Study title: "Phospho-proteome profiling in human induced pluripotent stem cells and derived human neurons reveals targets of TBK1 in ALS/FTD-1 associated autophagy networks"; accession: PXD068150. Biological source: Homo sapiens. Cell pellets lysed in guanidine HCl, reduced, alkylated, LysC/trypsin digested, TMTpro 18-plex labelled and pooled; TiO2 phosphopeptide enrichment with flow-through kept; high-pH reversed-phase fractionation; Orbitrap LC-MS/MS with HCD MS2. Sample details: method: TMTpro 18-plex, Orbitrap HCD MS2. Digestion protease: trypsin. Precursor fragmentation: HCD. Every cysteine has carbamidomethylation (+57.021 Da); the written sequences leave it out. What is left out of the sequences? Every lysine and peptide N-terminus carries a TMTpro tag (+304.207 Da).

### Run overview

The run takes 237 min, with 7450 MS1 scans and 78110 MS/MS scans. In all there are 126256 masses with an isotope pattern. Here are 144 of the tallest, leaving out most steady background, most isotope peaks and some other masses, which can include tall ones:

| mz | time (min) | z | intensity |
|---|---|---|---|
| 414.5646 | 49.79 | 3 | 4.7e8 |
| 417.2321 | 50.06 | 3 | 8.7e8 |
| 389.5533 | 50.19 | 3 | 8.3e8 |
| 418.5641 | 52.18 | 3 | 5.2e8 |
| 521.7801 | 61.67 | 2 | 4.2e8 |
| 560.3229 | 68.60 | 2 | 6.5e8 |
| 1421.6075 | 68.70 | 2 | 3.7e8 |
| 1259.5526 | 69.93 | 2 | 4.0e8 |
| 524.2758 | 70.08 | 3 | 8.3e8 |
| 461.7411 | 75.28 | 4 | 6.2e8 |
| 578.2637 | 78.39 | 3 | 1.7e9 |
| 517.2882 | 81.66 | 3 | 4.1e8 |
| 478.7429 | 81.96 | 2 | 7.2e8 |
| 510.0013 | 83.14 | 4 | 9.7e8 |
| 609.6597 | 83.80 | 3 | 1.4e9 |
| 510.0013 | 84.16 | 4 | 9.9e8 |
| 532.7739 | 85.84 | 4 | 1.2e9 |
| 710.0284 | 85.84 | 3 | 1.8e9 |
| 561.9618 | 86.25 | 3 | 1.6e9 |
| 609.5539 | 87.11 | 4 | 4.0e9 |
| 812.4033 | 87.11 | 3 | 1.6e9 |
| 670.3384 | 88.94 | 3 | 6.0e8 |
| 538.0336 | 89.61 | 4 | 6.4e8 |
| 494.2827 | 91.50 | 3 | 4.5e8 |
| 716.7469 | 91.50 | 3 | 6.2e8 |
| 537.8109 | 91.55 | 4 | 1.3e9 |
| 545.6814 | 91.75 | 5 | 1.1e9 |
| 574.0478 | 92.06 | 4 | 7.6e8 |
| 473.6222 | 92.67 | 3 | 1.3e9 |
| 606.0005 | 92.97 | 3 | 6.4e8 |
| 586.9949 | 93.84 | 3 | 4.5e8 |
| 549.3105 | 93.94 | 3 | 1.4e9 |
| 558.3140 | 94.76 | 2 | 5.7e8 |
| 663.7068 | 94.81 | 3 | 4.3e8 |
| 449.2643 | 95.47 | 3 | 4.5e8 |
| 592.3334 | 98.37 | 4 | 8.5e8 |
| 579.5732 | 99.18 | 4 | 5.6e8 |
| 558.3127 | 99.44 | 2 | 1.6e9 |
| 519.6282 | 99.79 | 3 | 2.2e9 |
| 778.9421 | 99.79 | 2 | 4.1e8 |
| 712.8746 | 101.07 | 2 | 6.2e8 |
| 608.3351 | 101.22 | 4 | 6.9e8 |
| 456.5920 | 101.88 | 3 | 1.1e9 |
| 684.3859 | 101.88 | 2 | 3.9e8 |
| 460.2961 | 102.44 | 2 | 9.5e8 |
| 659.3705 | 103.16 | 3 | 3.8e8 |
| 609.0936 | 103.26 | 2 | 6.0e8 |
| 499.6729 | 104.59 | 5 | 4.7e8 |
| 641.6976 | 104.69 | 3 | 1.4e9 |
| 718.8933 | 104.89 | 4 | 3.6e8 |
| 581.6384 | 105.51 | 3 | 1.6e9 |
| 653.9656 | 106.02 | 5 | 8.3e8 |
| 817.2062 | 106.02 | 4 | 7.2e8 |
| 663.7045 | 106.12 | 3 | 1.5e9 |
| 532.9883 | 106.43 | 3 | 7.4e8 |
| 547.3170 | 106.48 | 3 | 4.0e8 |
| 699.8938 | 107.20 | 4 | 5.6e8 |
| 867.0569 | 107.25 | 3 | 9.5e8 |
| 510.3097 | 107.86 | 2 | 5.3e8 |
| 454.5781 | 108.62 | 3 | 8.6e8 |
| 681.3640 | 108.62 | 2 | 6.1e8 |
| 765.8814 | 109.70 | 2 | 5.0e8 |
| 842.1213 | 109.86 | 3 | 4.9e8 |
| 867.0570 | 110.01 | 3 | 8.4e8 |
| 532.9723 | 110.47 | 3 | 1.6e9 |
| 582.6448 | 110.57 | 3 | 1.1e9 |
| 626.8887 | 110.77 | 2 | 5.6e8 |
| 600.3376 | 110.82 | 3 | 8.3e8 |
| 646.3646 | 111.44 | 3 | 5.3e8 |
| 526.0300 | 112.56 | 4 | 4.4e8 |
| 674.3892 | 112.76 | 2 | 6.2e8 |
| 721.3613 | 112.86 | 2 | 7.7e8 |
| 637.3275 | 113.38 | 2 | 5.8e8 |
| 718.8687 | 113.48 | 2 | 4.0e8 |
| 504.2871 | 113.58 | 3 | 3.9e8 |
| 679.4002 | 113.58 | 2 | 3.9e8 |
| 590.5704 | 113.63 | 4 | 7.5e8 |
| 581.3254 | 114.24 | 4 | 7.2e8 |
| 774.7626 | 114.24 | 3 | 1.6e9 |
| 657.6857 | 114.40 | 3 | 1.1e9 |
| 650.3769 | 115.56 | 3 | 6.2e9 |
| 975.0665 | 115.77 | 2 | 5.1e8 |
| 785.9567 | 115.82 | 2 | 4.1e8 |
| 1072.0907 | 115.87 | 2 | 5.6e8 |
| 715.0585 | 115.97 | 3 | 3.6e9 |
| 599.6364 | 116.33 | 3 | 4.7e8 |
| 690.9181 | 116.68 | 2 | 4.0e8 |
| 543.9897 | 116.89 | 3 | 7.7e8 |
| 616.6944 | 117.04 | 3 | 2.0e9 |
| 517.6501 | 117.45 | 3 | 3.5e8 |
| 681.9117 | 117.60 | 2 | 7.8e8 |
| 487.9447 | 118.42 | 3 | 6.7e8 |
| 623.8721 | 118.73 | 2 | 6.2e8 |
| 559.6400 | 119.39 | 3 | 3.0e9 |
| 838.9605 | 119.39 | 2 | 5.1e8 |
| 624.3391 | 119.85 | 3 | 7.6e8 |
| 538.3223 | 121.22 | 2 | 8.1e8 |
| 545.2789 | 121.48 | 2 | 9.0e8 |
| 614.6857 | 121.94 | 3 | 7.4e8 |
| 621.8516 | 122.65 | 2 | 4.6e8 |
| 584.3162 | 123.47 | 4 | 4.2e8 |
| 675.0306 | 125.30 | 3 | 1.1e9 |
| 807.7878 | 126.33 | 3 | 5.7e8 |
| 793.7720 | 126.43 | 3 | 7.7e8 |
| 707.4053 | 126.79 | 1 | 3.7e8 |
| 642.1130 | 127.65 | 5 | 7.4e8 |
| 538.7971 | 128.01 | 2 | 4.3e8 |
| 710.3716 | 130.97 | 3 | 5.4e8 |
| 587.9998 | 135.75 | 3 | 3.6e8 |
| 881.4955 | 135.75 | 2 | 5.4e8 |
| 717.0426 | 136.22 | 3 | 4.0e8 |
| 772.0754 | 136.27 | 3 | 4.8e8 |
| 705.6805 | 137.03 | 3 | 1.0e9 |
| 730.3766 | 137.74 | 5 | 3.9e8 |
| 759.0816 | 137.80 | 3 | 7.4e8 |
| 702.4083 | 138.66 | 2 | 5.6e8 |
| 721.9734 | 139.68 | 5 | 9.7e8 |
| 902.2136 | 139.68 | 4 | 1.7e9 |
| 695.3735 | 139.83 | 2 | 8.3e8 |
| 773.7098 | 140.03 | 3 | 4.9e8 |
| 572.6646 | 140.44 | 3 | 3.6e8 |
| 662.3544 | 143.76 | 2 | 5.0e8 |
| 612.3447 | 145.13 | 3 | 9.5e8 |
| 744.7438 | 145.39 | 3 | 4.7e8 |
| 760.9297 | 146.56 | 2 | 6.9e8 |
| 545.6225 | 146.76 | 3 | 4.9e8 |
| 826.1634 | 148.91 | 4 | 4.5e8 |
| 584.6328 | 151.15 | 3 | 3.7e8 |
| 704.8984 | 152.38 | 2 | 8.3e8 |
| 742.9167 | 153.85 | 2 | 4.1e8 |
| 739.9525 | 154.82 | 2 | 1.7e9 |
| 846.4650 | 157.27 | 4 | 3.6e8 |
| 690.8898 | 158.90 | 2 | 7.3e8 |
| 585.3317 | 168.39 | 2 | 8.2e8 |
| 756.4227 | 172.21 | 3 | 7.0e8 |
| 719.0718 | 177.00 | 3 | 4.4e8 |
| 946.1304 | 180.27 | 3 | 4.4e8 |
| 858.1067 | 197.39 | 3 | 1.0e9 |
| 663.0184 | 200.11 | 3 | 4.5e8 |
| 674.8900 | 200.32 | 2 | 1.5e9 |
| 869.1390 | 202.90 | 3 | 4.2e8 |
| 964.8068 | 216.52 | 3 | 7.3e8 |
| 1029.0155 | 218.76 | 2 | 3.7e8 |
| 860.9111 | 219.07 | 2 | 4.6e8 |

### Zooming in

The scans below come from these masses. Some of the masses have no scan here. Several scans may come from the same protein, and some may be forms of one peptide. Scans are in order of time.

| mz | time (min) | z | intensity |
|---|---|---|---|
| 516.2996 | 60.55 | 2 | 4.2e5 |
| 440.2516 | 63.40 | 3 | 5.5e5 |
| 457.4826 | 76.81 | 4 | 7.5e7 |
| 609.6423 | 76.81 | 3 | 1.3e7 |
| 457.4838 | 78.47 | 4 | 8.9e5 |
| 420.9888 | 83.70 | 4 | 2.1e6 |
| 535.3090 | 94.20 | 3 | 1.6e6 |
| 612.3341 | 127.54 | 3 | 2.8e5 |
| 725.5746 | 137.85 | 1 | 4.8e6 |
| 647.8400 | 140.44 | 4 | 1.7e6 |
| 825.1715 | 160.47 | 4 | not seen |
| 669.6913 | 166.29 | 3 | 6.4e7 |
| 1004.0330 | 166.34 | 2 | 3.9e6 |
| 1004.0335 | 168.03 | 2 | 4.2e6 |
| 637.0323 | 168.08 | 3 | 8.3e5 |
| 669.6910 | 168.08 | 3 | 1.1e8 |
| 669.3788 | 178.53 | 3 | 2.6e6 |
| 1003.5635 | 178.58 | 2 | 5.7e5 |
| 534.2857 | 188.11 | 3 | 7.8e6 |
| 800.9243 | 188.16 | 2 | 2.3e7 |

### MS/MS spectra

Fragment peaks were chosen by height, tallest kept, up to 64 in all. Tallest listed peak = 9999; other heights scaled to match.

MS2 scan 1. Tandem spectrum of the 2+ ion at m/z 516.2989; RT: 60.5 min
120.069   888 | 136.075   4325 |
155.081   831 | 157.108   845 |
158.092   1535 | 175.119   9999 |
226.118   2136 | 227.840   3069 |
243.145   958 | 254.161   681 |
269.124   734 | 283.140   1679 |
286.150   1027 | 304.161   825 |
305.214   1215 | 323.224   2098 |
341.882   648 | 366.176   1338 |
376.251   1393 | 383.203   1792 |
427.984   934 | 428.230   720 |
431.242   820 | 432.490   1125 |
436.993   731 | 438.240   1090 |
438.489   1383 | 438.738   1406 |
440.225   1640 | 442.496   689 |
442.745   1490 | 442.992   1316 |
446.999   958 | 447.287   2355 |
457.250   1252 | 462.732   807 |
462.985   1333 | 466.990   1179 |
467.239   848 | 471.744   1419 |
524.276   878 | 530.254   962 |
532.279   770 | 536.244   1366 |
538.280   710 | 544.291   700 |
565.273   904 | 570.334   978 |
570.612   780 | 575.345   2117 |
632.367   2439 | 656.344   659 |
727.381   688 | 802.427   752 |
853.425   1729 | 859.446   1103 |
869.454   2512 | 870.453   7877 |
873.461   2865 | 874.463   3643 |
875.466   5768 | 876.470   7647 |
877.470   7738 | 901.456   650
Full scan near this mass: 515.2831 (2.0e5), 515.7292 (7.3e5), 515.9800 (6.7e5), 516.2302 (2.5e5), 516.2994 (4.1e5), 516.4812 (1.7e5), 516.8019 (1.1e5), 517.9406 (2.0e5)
Shortlist:
  AAQGPQR, fairly confident
From: Protein SPT2 homolog (SPTY2D1, Q68D10)
Identified fragments: 157.108 is y1-H2O, 158.092 is y1-NH3, 175.119 is y1, 283.140 is int. QGP, 286.150 is y2-NH3, 305.214 is cleaved tag, 376.251 is b1, 383.203 is y3-NH3, 440.225 is y4-NH3, 447.287 is b2, 457.250 is y4, 575.345 is b3, 632.367 is b4, 656.344 is y6

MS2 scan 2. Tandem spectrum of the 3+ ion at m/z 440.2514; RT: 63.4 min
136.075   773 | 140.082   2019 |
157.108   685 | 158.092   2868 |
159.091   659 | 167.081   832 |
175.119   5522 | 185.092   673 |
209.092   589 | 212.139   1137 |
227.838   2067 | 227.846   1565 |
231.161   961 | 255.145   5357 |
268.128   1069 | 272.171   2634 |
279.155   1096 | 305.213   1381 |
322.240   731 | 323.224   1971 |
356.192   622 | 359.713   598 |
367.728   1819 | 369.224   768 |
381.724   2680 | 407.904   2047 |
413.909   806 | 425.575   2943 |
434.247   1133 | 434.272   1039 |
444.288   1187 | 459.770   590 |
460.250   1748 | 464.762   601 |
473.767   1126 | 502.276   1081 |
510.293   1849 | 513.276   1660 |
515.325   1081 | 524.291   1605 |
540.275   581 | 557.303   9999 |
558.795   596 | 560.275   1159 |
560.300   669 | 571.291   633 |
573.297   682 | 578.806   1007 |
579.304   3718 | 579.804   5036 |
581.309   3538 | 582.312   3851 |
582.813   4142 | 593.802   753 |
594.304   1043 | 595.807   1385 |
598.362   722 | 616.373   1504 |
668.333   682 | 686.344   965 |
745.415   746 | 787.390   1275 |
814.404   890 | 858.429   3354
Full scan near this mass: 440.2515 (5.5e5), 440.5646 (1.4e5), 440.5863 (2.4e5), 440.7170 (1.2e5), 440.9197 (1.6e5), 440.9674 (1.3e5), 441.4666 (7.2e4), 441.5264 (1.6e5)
Shortlist:
  RATEPSTPR, confident
From: Microtubule organization protein AKNA (AKNA, Q7Z591)
Identified fragments: 157.108 is y1-H2O, 158.092 is y1-NH3, 167.081 is int. PS-H2O, 175.119 is y1, 185.092 is int. PS, 231.161 is b1(2+), 255.145 is y2-NH3, 272.171 is y2, 279.155 is y5(2+), 305.213 is cleaved tag, 356.192 is y3-NH3, 381.724 is b4(2+), 434.247 is prec-H2O(3+), 460.250 is y4, 464.762 is b6-H2O(2+), 473.767 is b6(2+), 515.325 is b2-NH3, 524.291 is b7(2+), 540.275 is y5-NH3, 557.303 is y5, 616.373 is b3-NH3, 668.333 is y6-H2O, 686.344 is y6, 745.415 is b4-NH3, 787.390 is y7, 858.429 is y8

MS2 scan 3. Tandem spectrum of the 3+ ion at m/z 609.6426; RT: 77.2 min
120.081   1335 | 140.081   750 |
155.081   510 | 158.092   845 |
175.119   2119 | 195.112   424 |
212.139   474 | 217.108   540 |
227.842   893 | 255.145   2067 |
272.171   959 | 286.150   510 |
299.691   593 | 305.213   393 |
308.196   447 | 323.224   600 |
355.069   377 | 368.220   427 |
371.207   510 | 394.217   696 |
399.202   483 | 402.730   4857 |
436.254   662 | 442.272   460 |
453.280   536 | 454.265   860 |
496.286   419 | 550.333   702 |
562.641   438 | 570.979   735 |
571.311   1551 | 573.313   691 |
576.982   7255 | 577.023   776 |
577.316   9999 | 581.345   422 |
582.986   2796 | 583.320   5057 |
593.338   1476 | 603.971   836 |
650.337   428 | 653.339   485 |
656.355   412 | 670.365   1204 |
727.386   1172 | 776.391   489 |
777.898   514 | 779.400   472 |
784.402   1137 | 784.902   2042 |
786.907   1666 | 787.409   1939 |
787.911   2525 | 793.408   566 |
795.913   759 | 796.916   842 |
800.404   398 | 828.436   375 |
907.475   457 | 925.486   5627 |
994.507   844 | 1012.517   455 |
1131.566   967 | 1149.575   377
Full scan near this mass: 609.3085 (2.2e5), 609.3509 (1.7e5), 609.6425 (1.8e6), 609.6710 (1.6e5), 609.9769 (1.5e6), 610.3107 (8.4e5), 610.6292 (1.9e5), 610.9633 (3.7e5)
Shortlist:
  HRHS(ph)PTGPPGFPR, confident
From: RNA-binding protein 10 (RBM10, P98175)
Identified fragments: 120.081 is immonium F, 155.081 is int. GP, 158.092 is y1-NH3, 175.119 is y1, 195.112 is int. PP, 255.145 is y2-NH3, 272.171 is y2, 299.691 is b2(2+), 305.213 is cleaved tag, 368.220 is b3(2+), 399.202 is int. PPGF, 402.730 is b4-H3PO4(2+), 442.272 is b1, 573.313 is y5, 576.982 is prec-H3PO4(3+), 577.316 is prec-H3PO4(3+) isotope, 581.345 is b2-NH3, 603.971 is prec-NH3(3+), 653.339 is y6-NH3, 670.365 is y6, 727.386 is y7, 828.436 is y8, 907.475 is y9-H2O, 925.486 is y9, 994.507 is y10-H3PO4, 1131.566 is y11-H3PO4

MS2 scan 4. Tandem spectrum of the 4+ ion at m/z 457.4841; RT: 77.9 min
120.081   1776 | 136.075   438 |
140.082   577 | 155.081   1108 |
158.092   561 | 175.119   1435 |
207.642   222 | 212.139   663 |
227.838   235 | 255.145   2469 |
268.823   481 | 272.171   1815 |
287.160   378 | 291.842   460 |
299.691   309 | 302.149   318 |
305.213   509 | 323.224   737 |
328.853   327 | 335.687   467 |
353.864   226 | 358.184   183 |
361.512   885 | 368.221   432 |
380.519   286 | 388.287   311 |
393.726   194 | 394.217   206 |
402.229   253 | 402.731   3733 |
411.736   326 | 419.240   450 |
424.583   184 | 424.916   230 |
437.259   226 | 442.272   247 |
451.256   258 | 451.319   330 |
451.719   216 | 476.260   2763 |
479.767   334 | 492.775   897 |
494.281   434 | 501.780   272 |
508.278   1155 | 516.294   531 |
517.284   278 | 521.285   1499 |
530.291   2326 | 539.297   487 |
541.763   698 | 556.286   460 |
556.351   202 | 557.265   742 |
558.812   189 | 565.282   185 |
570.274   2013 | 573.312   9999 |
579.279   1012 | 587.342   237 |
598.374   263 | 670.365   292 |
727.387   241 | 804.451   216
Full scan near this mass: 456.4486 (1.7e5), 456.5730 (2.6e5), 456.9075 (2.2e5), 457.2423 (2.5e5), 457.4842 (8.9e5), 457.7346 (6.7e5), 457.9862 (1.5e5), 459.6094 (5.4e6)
Same neutral mass as scan 3, at another charge. Shared peaks include scan 3's b1, b2(2+), b3(2+), y1, y2, y5, y6 and y7.
Shortlist:
  HRHS(ph)PTGPPGFPR, confident
From: RNA-binding protein 10 (RBM10, P98175)
Identified fragments: 120.081 is immonium F, 155.081 is int. GP, 158.092 is y1-NH3, 175.119 is y1, 255.145 is y2-NH3, 272.171 is y2, 287.160 is y5(2+), 299.691 is b2(2+), 302.149 is int. PGF, 305.213 is cleaved tag, 335.687 is y6(2+), 368.221 is b3(2+), 402.731 is b4-H3PO4(2+), 419.240 is y3, 442.272 is b1, 451.256 is b5-H3PO4(2+), 451.719 is b4(2+), 476.260 is y4, 501.780 is b6-H3PO4(2+), 530.291 is b7-H3PO4(2+), 541.763 is b6-H2O(2+), 556.286 is y5-NH3, 570.274 is b7-H2O(2+), 573.312 is y5, 579.279 is b7(2+), 598.374 is b2, 670.365 is y6, 727.387 is y7, 804.451 is b4-H3PO4

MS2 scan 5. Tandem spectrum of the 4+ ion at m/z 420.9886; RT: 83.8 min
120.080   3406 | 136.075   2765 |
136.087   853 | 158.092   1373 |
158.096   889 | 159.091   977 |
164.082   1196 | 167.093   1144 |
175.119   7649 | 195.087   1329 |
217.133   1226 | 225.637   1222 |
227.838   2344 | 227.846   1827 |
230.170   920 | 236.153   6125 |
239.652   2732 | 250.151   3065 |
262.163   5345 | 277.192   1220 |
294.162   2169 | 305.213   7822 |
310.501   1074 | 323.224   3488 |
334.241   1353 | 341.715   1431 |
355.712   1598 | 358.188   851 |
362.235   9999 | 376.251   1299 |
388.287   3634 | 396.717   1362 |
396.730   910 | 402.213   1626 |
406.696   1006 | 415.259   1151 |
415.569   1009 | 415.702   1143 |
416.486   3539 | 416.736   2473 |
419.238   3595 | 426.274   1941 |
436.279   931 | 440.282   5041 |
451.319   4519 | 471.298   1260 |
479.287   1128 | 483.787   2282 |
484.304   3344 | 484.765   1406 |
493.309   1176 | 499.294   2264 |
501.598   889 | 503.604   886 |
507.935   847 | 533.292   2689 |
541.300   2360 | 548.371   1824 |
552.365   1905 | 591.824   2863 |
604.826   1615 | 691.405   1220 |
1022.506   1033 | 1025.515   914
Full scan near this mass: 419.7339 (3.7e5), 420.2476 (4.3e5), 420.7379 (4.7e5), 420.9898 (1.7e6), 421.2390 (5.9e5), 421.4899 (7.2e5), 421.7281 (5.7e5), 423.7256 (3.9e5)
Shortlist:
  GHTDDKPFR, confident
From: Zinc finger and BTB domain-containing protein 34 (ZBTB34, Q8NCN2)
Identified fragments: 120.080 is immonium F, 158.092 is y1-NH3, 175.119 is y1, 250.151 is b2(2+), 305.213 is cleaved tag, 334.241 is a1, 358.188 is b4(2+), 362.235 is b1, 402.213 is y3-NH3, 406.696 is b5-H2O(2+), 415.702 is b5(2+), 416.486 is prec-H2O(4+), 416.736 is prec-H2O(4+) isotope, 419.238 is y3, 426.274 is y4(2+), 471.298 is a2, 483.787 is y5(2+), 499.294 is b2, 541.300 is y6(2+), 591.824 is y7(2+)

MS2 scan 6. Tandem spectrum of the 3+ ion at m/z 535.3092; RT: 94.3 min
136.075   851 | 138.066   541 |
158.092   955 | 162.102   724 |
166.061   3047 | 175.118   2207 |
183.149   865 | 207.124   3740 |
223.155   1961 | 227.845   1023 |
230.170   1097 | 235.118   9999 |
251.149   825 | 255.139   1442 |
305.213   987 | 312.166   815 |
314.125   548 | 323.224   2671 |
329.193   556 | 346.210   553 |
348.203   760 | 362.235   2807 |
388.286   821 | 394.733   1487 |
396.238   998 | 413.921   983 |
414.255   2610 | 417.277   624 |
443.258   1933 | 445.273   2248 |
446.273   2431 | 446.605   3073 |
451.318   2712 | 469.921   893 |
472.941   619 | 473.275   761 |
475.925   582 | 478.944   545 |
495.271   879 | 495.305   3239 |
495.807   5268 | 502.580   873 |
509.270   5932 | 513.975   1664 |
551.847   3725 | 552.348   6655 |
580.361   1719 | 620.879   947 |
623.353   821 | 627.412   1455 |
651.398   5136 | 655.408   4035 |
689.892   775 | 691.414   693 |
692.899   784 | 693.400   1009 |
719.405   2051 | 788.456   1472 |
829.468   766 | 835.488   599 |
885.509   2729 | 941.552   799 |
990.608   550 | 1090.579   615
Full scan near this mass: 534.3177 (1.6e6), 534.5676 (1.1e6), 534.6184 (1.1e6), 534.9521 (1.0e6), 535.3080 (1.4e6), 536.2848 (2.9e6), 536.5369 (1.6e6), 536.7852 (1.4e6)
Shortlist:
  GM(ox)PLPHAEK, confident
From: Protein SPT2 homolog (SPTY2D1, Q68D10)
Identified fragments: 305.213 is cleaved tag, 348.203 is int. LPH, 362.235 is b1, 394.733 is y4(2+), 443.258 is y5(2+), 445.273 is b2-CH4SO, 451.318 is y1, 509.270 is b2, 513.975 is prec-CH4SO(3+), 580.361 is y2, 651.398 is y3, 655.408 is b4-CH4SO, 691.414 is a4, 719.405 is b4, 788.456 is y4, 885.509 is y5

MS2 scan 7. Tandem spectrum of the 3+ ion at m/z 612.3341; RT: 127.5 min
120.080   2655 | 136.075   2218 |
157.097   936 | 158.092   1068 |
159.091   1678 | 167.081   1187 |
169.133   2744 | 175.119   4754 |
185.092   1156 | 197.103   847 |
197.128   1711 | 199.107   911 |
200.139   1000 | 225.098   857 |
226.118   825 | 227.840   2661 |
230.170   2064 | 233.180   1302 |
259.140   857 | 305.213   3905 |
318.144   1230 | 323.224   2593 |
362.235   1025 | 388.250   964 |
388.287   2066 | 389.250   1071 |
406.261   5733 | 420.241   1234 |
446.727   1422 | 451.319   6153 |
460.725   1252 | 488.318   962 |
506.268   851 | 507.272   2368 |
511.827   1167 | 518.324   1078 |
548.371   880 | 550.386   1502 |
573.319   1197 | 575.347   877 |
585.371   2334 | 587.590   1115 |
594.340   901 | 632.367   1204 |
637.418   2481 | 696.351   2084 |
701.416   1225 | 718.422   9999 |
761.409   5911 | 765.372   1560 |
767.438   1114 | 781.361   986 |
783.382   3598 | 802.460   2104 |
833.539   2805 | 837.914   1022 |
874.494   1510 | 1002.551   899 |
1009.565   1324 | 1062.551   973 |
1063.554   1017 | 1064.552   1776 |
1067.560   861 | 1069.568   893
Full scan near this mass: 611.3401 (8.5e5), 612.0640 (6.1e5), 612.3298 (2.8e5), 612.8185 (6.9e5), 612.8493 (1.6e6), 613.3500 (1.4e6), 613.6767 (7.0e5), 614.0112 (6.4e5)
Shortlist:
  DFESHITSYK, confident
From: Eukaryotic translation initiation factor 3 subunit C-like protein (EIF3CL, B5ME19) (or a close relative)
Identified fragments: 120.080 is immonium F, 136.075 is immonium Y, 305.213 is cleaved tag, 420.241 is b1, 451.319 is y1, 460.725 is b5(2+), 696.351 is b3, 701.416 is y3, 765.372 is b4-H2O, 783.382 is b4, 802.460 is y4

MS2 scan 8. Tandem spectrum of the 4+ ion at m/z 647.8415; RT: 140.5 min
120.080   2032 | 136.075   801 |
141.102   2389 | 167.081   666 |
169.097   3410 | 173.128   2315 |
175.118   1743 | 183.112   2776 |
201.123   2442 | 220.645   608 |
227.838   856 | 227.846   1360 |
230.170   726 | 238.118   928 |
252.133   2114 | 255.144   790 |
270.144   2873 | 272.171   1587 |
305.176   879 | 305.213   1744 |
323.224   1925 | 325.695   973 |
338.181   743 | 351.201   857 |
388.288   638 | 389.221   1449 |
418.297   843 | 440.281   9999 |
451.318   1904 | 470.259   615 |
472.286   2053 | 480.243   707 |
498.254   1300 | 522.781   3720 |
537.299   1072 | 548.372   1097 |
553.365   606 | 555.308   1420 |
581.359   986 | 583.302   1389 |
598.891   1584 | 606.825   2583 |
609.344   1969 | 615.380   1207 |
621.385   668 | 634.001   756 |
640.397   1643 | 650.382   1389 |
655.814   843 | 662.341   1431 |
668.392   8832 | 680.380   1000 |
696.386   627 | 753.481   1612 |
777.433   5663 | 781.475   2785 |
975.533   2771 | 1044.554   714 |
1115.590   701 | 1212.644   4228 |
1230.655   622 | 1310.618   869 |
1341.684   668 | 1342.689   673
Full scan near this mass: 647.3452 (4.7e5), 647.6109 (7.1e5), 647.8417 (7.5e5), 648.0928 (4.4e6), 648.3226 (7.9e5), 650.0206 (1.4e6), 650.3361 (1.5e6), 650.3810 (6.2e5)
Shortlist:
  LSYLPATVEPAS(ph)PTPAHSLPR, confident
From: Sphingosine kinase 2 (SPHK2, Q9NRA0)
Identified fragments: 136.075 is immonium Y, 141.102 is int. PA-CO, 169.097 is int. PA, 173.128 is int. TV-CO, 175.118 is y1, 183.112 is int. TV-H2O, 201.123 is int. TV, 252.133 is int. PAT-H2O, 255.144 is y2-NH3, 270.144 is int. PAT, 272.171 is y2, 305.176 is y5(2+), 305.213 is cleaved tag, 338.181 is int. HSL, 389.221 is y7(2+), 418.297 is b1, 472.286 is y4, 498.254 is int. PATVE, 522.781 is y10-H3PO4(2+), 606.825 is y12-H3PO4(2+), 609.344 is y5, 640.397 is a3, 650.382 is b3-H2O, 655.814 is y12(2+), 668.392 is b3, 680.380 is y6, 753.481 is a4, 777.433 is y7, 781.475 is b4, 975.533 is y9, 1044.554 is y10-H3PO4, 1115.590 is y11-H3PO4, 1212.644 is y12-H3PO4, 1310.618 is y12, 1341.684 is y13-H3PO4, 1342.689 is y13-H3PO4 isotope

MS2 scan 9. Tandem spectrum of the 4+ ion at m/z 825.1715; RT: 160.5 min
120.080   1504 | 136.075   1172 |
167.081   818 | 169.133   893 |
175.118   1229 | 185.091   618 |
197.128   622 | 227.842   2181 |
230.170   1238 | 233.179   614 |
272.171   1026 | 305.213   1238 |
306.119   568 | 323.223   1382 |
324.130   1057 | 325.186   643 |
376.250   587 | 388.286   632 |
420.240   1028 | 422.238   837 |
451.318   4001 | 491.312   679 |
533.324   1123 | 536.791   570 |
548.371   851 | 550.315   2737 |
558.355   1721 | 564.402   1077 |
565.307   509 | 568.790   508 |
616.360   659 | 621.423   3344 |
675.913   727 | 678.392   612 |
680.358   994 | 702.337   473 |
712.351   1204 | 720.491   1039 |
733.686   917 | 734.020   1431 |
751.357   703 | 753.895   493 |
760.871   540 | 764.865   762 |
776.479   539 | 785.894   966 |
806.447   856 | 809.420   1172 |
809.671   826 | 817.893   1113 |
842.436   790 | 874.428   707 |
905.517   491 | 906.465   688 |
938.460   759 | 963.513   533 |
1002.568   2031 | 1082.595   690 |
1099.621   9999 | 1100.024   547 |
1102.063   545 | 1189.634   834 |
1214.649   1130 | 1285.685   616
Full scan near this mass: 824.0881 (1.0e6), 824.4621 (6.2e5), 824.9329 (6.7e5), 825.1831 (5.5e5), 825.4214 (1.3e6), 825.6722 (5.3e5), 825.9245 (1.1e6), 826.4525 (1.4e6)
Shortlist:
  DLM(ox)LM(ox)SHLQDNIQHADPPVQILYNR, confident
From: Eukaryotic translation initiation factor 3 subunit C-like protein (EIF3CL, B5ME19) (or a close relative)
Identified fragments: 136.075 is immonium Y, 169.133 is int. PV-CO, 175.118 is y1, 197.128 is int. PV, 305.213 is cleaved tag, 324.130 is int. HAD, 325.186 is int. PVQ, 420.240 is b1, 422.238 is int. PPVQ, 533.324 is b2, 550.315 is y9(2+), 565.307 is y4, 616.360 is b3-CH4SO, 678.392 is y5, 680.358 is b3, 733.686 is b16(3+), 734.020 is b16(3+) isotope, 760.871 is b10(2+), 806.447 is y6, 817.893 is b11(2+), 874.428 is b12(2+), 905.517 is y7, 938.460 is b13(2+), 963.513 is b6-CH4SO, 1002.568 is y8, 1082.595 is y9-NH3, 1099.621 is y9, 1100.024 is b16(2+), 1214.649 is y10, 1285.685 is y11

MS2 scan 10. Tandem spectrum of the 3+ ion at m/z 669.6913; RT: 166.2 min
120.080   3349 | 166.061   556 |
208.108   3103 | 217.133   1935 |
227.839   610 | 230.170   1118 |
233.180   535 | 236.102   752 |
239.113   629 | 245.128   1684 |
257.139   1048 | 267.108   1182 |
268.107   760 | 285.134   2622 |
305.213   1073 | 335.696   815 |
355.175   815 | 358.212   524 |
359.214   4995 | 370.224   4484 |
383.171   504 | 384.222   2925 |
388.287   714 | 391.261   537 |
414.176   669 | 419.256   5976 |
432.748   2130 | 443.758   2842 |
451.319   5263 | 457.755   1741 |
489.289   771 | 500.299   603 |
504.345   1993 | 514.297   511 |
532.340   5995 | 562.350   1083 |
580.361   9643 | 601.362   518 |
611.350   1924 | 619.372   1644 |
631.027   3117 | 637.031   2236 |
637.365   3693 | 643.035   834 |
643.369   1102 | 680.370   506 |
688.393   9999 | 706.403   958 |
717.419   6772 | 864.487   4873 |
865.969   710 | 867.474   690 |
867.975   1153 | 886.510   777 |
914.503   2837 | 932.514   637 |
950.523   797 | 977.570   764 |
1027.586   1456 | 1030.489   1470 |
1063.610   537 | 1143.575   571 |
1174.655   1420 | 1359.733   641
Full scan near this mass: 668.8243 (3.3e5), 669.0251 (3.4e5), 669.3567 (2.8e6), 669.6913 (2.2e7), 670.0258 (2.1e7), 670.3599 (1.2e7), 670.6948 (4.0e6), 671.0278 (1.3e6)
Shortlist:
  NLSS(ph)PFIFHEK, confident
From: Cationic amino acid transporter 2 (SLC7A2, P52569)
Identified fragments: 120.080 is immonium F, 217.133 is int. PF-CO, 239.113 is int. HE-CO, 245.128 is int. PF, 257.139 is int. FH-CO, 267.108 is int. HE, 285.134 is int. FH, 305.213 is cleaved tag, 358.212 is int. PFI, 359.214 is y3(2+), 391.261 is a1, 414.176 is int. FHE, 419.256 is b1, 432.748 is y4(2+), 451.319 is y1, 489.289 is y5(2+), 504.345 is a2, 532.340 is b2, 562.350 is y2-H2O, 580.361 is y2, 601.362 is b3-H2O, 611.350 is y7(2+), 619.372 is b3, 637.031 is prec-H3PO4(3+), 637.365 is prec-H3PO4(3+) isotope, 688.393 is b4-H3PO4, 717.419 is y3, 864.487 is y4, 932.514 is b6-H3PO4, 977.570 is y5, 1030.489 is b6, 1143.575 is b7

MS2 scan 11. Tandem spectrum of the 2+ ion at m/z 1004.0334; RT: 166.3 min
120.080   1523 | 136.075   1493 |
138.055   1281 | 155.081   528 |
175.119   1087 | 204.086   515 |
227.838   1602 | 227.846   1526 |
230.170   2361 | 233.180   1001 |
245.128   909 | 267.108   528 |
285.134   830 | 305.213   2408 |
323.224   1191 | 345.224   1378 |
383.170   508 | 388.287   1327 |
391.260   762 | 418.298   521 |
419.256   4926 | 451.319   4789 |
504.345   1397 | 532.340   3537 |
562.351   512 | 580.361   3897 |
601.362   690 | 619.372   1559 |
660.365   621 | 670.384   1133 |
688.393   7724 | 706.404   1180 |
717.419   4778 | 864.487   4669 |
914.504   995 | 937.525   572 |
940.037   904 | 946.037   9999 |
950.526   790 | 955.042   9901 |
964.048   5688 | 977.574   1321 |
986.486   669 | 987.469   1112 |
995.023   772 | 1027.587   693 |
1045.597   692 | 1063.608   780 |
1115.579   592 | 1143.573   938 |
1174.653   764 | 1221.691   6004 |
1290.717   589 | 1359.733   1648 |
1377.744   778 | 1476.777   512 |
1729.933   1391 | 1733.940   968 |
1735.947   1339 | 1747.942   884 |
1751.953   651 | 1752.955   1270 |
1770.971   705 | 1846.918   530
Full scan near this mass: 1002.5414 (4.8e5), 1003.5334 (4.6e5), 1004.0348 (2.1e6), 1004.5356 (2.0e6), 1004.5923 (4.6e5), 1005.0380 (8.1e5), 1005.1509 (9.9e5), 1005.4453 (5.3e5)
Same neutral mass as scan 10, at another charge and at about the same time. Recurring here: scan 10's b2, b3, b7, y1, y2, y3, y4 and y5.
Shortlist:
  NLSS(ph)PFIFHEK, confident
From: Cationic amino acid transporter 2 (SLC7A2, P52569)
Identified fragments: 120.080 is immonium F, 245.128 is int. PF, 267.108 is int. HE, 285.134 is int. FH, 305.213 is cleaved tag, 391.260 is a1, 419.256 is b1, 451.319 is y1, 504.345 is a2, 532.340 is b2, 562.351 is y2-H2O, 580.361 is y2, 601.362 is b3-H2O, 619.372 is b3, 688.393 is b4-H3PO4, 717.419 is y3, 864.487 is y4, 955.042 is prec-H3PO4(2+), 977.574 is y5, 995.023 is prec-H2O(2+), 1045.597 is b7-H3PO4, 1115.579 is a7, 1143.573 is b7, 1221.691 is y7, 1290.717 is y8-H3PO4, 1377.744 is y9-H3PO4

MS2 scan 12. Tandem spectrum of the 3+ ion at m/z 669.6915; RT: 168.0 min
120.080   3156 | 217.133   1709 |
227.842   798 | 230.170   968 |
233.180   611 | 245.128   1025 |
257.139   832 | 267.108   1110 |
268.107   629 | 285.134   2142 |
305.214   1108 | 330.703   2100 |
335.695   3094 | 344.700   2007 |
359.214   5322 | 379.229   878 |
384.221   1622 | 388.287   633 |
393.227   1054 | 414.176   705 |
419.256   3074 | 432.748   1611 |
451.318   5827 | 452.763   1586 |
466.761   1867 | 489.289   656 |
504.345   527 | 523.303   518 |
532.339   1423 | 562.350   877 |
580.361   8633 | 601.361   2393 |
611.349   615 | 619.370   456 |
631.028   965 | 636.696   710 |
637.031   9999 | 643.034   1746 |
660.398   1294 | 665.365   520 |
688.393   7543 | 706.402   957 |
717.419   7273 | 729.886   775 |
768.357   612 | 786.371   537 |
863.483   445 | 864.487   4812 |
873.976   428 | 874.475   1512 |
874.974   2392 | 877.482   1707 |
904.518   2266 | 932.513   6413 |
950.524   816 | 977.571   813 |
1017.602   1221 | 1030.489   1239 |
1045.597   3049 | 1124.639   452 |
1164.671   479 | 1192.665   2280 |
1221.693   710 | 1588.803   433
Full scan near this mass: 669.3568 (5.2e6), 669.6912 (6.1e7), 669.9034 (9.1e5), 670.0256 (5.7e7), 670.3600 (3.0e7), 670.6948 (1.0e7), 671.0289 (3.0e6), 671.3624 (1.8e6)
Same neutral mass as scan 11, in a different charge state, but 2 min later. Shared peaks include that scan's b2, b3, y1, y2, y3, y4, y5 and y7.
Shortlist:
  NLSS(ph)PFIFHEK, fairly confident
  NLS(ph)SPFIFHEK, doubtful
Positional isomers that this scan does not fully resolve.
From: Cationic amino acid transporter 2 (SLC7A2, P52569)
Identified fragments for the first candidate: 120.080 is immonium F, 217.133 is int. PF-CO, 245.128 is int. PF, 257.139 is int. FH-CO, 267.108 is int. HE, 285.134 is int. FH, 305.214 is cleaved tag, 359.214 is y3(2+), 414.176 is int. FHE, 419.256 is b1, 432.748 is y4(2+), 451.318 is y1, 489.289 is y5(2+), 504.345 is a2, 532.339 is b2, 562.350 is y2-H2O, 580.361 is y2, 601.361 is b3-H2O, 611.349 is y7(2+), 619.370 is b3, 637.031 is prec-H3PO4(3+), 665.365 is b9-H3PO4(2+), 688.393 is b4-H3PO4, 717.419 is y3, 729.886 is b10-H3PO4(2+), 768.357 is b4-H2O, 786.371 is b4, 864.487 is y4, 932.513 is b6-H3PO4, 977.571 is y5, 1030.489 is b6, 1045.597 is b7-H3PO4, 1124.639 is y6, 1192.665 is b8-H3PO4, 1221.693 is y7, 1588.803 is y10

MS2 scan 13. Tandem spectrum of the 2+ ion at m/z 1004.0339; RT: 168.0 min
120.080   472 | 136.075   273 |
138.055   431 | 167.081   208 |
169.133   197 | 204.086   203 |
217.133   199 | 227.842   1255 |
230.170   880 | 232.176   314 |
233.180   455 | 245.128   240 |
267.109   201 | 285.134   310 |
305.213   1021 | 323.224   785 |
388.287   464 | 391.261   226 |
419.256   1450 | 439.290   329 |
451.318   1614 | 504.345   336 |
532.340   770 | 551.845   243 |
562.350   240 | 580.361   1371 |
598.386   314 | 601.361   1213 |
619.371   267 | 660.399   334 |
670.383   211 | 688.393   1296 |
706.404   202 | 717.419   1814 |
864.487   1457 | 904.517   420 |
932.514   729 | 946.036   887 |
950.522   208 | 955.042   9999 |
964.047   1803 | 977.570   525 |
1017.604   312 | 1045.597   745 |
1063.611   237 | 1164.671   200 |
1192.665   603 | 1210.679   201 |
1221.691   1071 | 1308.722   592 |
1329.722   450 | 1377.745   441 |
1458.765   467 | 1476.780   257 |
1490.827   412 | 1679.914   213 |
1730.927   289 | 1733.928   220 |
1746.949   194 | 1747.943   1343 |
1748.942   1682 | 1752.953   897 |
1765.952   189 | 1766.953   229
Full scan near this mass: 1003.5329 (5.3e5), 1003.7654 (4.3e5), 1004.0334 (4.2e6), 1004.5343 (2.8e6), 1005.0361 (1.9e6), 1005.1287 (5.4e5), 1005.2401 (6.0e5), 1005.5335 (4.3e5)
Same neutral mass as scan 12, in a different charge state and at about the same time. Recurring here: that scan's b2, b3, y1, y2, y3, y4, y5 and y7.
Shortlist:
  NLSS(ph)PFIFHEK, tentative
  NLS(ph)SPFIFHEK, tentative
Positional isomers that this scan does not fully resolve.
From: Cationic amino acid transporter 2 (SLC7A2, P52569)
Identified fragments for the first candidate: 120.080 is immonium F, 217.133 is int. PF-CO, 245.128 is int. PF, 267.109 is int. HE, 285.134 is int. FH, 305.213 is cleaved tag, 391.261 is a1, 419.256 is b1, 451.318 is y1, 504.345 is a2, 532.340 is b2, 562.350 is y2-H2O, 580.361 is y2, 601.361 is b3-H2O, 619.371 is b3, 688.393 is b4-H3PO4, 717.419 is y3, 864.487 is y4, 932.514 is b6-H3PO4, 955.042 is prec-H3PO4(2+), 977.570 is y5, 1045.597 is b7-H3PO4, 1192.665 is b8-H3PO4, 1221.691 is y7, 1329.722 is b9-H3PO4, 1377.745 is y9-H3PO4, 1458.765 is b10-H3PO4, 1490.827 is y10-H3PO4

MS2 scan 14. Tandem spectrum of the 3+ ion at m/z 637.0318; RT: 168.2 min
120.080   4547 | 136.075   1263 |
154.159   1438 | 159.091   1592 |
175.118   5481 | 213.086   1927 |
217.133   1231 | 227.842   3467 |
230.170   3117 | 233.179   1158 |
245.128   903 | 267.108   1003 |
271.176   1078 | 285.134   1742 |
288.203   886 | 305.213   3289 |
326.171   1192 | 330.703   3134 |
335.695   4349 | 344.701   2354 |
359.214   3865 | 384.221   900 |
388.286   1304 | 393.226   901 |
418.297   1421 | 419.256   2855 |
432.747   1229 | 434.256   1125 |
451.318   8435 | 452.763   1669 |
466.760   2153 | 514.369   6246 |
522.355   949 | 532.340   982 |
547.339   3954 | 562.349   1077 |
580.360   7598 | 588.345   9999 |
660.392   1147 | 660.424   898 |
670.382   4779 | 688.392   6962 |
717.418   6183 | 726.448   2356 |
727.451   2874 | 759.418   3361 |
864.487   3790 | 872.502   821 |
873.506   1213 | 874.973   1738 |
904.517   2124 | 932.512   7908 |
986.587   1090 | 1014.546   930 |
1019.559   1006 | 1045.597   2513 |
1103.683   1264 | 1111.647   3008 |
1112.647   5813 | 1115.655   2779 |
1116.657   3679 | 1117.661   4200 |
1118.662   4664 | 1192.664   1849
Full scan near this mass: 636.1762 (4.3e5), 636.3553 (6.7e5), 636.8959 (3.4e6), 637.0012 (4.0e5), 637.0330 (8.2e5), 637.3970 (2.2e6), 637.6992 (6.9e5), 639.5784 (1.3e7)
Shortlist:
  NLS(-h2o)SPFIFHEK, tentative
  NLSS(-h2o)PFIFHEK, tentative
Positional isomers that this scan does not fully resolve.
From: Cationic amino acid transporter 2 (SLC7A2, P52569)
Identified fragments for the first candidate: 120.080 is immonium F, 305.213 is cleaved tag, 359.214 is y3(2+), 419.256 is b1, 432.747 is y4(2+), 451.318 is y1, 532.340 is b2, 562.349 is y2-H2O, 580.360 is y2, 670.382 is b4-H2O, 688.392 is b4, 717.418 is y3, 864.487 is y4, 904.517 is a6, 932.512 is b6, 1045.597 is b7, 1192.664 is b8

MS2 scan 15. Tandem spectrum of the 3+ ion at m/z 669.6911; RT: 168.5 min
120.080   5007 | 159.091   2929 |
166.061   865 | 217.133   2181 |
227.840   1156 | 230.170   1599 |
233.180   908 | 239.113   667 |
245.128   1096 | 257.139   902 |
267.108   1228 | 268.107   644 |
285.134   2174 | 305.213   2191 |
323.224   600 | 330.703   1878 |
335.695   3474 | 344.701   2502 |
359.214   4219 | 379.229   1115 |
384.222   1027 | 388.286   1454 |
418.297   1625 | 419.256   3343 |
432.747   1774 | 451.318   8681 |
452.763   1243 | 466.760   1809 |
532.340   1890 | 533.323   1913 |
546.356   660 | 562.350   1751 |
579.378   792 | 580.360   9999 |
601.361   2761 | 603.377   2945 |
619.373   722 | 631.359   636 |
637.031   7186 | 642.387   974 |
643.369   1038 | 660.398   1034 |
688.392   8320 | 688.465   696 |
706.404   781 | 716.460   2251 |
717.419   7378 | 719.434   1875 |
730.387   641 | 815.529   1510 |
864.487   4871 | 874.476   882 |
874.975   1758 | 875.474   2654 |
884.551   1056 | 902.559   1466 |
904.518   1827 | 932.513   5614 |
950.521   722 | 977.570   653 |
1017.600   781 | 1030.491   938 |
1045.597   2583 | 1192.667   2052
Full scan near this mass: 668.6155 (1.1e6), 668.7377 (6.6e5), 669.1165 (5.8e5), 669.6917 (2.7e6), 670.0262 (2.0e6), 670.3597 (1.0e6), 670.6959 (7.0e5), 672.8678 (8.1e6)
The same precursor as scan 10, but 2 min later. The peaks in common include scan 10's b6, y1, y2, y3, y3(2+), y4, y4(2+) and y5.
Shortlist:
  NLSS(ph)PFIFHEK, fairly confident
  NLS(ph)SPFIFHEK, doubtful
Positional isomers that this scan does not fully resolve.
From: Cationic amino acid transporter 2 (SLC7A2, P52569)
Identified fragments for the first candidate: 120.080 is immonium F, 217.133 is int. PF-CO, 239.113 is int. HE-CO, 245.128 is int. PF, 257.139 is int. FH-CO, 267.108 is int. HE, 285.134 is int. FH, 305.213 is cleaved tag, 359.214 is y3(2+), 419.256 is b1, 432.747 is y4(2+), 451.318 is y1, 532.340 is b2, 562.350 is y2-H2O, 580.360 is y2, 601.361 is b3-H2O, 619.373 is b3, 637.031 is prec-H3PO4(3+), 688.392 is b4-H3PO4, 717.419 is y3, 864.487 is y4, 932.513 is b6-H3PO4, 977.570 is y5, 1030.491 is b6, 1045.597 is b7-H3PO4, 1192.667 is b8-H3PO4

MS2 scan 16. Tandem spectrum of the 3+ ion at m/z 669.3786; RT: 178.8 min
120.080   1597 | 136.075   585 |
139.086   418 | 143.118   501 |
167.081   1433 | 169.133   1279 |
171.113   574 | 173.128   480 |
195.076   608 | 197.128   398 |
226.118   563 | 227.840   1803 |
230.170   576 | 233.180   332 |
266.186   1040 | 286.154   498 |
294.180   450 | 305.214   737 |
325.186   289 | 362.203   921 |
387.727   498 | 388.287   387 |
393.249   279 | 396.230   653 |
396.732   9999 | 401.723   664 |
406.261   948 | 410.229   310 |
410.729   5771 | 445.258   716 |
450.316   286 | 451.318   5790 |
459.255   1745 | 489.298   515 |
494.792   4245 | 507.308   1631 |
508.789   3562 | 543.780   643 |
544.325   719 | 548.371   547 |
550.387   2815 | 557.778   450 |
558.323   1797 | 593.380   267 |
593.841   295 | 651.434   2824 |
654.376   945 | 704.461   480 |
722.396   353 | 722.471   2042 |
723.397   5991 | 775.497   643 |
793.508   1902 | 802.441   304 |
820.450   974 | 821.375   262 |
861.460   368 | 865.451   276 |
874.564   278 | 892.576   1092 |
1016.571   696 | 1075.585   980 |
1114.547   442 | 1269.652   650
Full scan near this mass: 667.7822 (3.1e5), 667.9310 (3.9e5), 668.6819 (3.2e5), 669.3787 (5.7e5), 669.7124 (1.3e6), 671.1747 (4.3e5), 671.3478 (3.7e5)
Shortlist:
  TTFS(ph)PPVVAATVK, confident
From: Rap1 GTPase-activating protein 2 (RAP1GAP2, Q684P5)
Identified fragments: 120.080 is immonium F, 294.180 is int. PPV, 305.214 is cleaved tag, 393.249 is int. PPVV, 406.261 is b1, 451.318 is y1, 489.298 is b2-H2O, 507.308 is b2, 550.387 is y2, 593.380 is y9(2+), 651.434 is y3, 654.376 is b3, 704.461 is y4-H2O, 722.471 is y4, 723.397 is b4-H3PO4, 775.497 is y5-H2O, 793.508 is y5, 820.450 is b5-H3PO4, 821.375 is b4, 874.564 is y6-H2O, 892.576 is y6, 1016.571 is b7-H3PO4, 1114.547 is b7

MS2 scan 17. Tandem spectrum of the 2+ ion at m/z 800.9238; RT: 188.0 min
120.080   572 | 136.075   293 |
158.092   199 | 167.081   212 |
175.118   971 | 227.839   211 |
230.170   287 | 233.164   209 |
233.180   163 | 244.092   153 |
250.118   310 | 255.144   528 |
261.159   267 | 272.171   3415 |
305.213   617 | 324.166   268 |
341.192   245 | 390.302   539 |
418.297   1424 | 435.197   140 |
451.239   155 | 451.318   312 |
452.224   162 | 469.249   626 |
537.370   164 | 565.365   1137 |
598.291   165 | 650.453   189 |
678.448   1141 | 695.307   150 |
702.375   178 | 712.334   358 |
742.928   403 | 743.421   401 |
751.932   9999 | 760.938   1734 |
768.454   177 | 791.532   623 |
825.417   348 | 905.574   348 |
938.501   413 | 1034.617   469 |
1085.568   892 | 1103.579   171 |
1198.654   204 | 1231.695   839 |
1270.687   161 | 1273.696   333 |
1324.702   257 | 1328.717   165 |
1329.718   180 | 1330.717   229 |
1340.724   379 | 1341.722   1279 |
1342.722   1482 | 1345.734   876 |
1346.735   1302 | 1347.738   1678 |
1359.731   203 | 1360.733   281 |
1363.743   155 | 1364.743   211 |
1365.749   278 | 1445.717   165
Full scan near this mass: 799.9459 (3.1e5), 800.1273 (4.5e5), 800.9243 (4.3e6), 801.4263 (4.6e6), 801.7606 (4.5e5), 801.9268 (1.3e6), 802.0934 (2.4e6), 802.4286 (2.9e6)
Shortlist:
  LFLINEQS(ph)PR, confident
From: Nucleolus and neural progenitor protein (NEPRO, Q6NW34)
Identified fragments: 120.080 is immonium F, 158.092 is y1-NH3, 175.118 is y1, 233.164 is int. FL-CO, 244.092 is int. NE, 255.144 is y2-NH3, 261.159 is int. FL, 272.171 is y2, 305.213 is cleaved tag, 341.192 is y3-H3PO4, 390.302 is a1, 418.297 is b1, 469.249 is y4-H3PO4, 537.370 is a2, 565.365 is b2, 598.291 is y5-H3PO4, 650.453 is a3, 678.448 is b3, 712.334 is y6-H3PO4, 751.932 is prec-H3PO4(2+), 791.532 is b4, 825.417 is y7-H3PO4, 905.574 is b5, 938.501 is y8-H3PO4, 1034.617 is b6, 1085.568 is y9-H3PO4, 1231.695 is b8-H3PO4

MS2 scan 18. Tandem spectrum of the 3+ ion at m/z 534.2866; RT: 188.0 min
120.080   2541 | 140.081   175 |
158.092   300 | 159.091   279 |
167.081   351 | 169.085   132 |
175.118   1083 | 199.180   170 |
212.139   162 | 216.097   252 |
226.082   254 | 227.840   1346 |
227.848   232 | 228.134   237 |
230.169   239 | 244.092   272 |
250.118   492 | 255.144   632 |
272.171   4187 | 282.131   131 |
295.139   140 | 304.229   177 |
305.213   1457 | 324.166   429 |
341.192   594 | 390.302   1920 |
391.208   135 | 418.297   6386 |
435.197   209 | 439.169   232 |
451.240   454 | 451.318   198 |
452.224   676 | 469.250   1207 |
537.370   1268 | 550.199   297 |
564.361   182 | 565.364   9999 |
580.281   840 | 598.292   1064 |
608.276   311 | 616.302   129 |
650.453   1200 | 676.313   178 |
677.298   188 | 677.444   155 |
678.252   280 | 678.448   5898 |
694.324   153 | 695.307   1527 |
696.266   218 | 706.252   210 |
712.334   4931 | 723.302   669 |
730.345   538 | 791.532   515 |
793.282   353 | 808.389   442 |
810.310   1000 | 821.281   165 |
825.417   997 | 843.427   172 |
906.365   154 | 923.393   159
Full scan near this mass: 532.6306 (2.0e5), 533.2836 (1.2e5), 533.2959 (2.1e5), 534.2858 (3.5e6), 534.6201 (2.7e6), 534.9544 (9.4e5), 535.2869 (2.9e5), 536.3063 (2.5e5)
The same neutral mass as scan 17, at another charge and at about the same time. Recurring here: that scan's b1, b2, b3, b4, y1 and y2.
Shortlist:
  LFLINEQS(ph)PR, confident
From: Nucleolus and neural progenitor protein (NEPRO, Q6NW34)
Identified fragments: 120.080 is immonium F, 158.092 is y1-NH3, 175.118 is y1, 216.097 is int. NE-CO, 226.082 is int. NE-H2O, 228.134 is int. IN, 244.092 is int. NE, 255.144 is y2-NH3, 272.171 is y2, 305.213 is cleaved tag, 341.192 is y3-H3PO4, 390.302 is a1, 418.297 is b1, 439.169 is y3, 469.250 is y4-H3PO4, 537.370 is a2, 550.199 is y4-NH3, 565.364 is b2, 598.292 is y5-H3PO4, 650.453 is a3, 678.252 is y5-H2O, 678.448 is b3, 696.266 is y5, 712.334 is y6-H3PO4, 791.532 is b4, 793.282 is y6-NH3, 810.310 is y6, 825.417 is y7-H3PO4, 906.365 is y7-NH3, 923.393 is y7

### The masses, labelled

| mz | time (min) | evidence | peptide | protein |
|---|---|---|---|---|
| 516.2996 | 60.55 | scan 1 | AAQGPQR | SPTY2D1 |
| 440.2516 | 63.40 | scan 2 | RATEPSTPR | AKNA |
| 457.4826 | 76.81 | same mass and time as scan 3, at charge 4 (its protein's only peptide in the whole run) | HRHS(ph)PTGPPGFPR | RBM10 (rests on one peptide) |
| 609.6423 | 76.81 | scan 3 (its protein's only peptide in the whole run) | HRHS(ph)PTGPPGFPR | RBM10 (rests on one peptide) |
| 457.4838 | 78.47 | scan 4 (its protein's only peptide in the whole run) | HRHS(ph)PTGPPGFPR | RBM10 (rests on one peptide) |
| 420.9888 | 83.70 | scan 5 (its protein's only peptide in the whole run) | GHTDDKPFR | ZBTB34 (rests on one peptide) |
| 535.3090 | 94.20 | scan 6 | GM(ox)PLPHAEK | SPTY2D1 |
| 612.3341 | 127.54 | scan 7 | DFESHITSYK | EIF3CL (or a close relative) |
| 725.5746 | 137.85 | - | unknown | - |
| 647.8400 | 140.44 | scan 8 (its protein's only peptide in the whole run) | LSYLPATVEPAS(ph)PTPAHSLPR | SPHK2 (rests on one peptide) |
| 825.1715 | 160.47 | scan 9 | DLM(ox)LM(ox)SHLQDNIQHADPPVQILYNR | EIF3CL (or a close relative) |
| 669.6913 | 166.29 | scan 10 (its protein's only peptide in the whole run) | NLSS(ph)PFIFHEK | SLC7A2 (rests on one peptide) |
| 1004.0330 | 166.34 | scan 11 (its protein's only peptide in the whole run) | NLSS(ph)PFIFHEK | SLC7A2 (rests on one peptide) |
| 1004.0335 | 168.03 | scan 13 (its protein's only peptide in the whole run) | NLSS(ph)PFIFHEK (site uncertain) | SLC7A2 (rests on one peptide) |
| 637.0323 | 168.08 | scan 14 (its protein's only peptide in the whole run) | NLS(-h2o)SPFIFHEK (site uncertain) | SLC7A2 (rests on one peptide) |
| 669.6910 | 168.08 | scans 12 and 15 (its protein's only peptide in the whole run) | NLSS(ph)PFIFHEK (site uncertain) | SLC7A2 (rests on one peptide) |
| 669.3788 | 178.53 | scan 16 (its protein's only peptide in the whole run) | TTFS(ph)PPVVAATVK | RAP1GAP2 (rests on one peptide) |
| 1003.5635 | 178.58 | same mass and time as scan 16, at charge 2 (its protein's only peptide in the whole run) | TTFS(ph)PPVVAATVK | RAP1GAP2 (rests on one peptide) |
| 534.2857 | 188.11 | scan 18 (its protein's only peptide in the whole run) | LFLINEQS(ph)PR | NEPRO (rests on one peptide) |
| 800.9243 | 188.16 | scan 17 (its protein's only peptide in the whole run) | LFLINEQS(ph)PR | NEPRO (rests on one peptide) |

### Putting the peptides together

- Scans 1 and 6: 2 peptides of Protein SPT2 homolog (SPTY2D1, Q68D10). These scans cover residues 255-263 and 568-574 of its 685 residues.
- Scans 7 and 9: 2 peptides of Eukaryotic translation initiation factor 3 subunit C-like protein (EIF3CL, B5ME19). These scans cover residues 151-160 and 588-612 of its 914 residues. Each could also come from a close relative.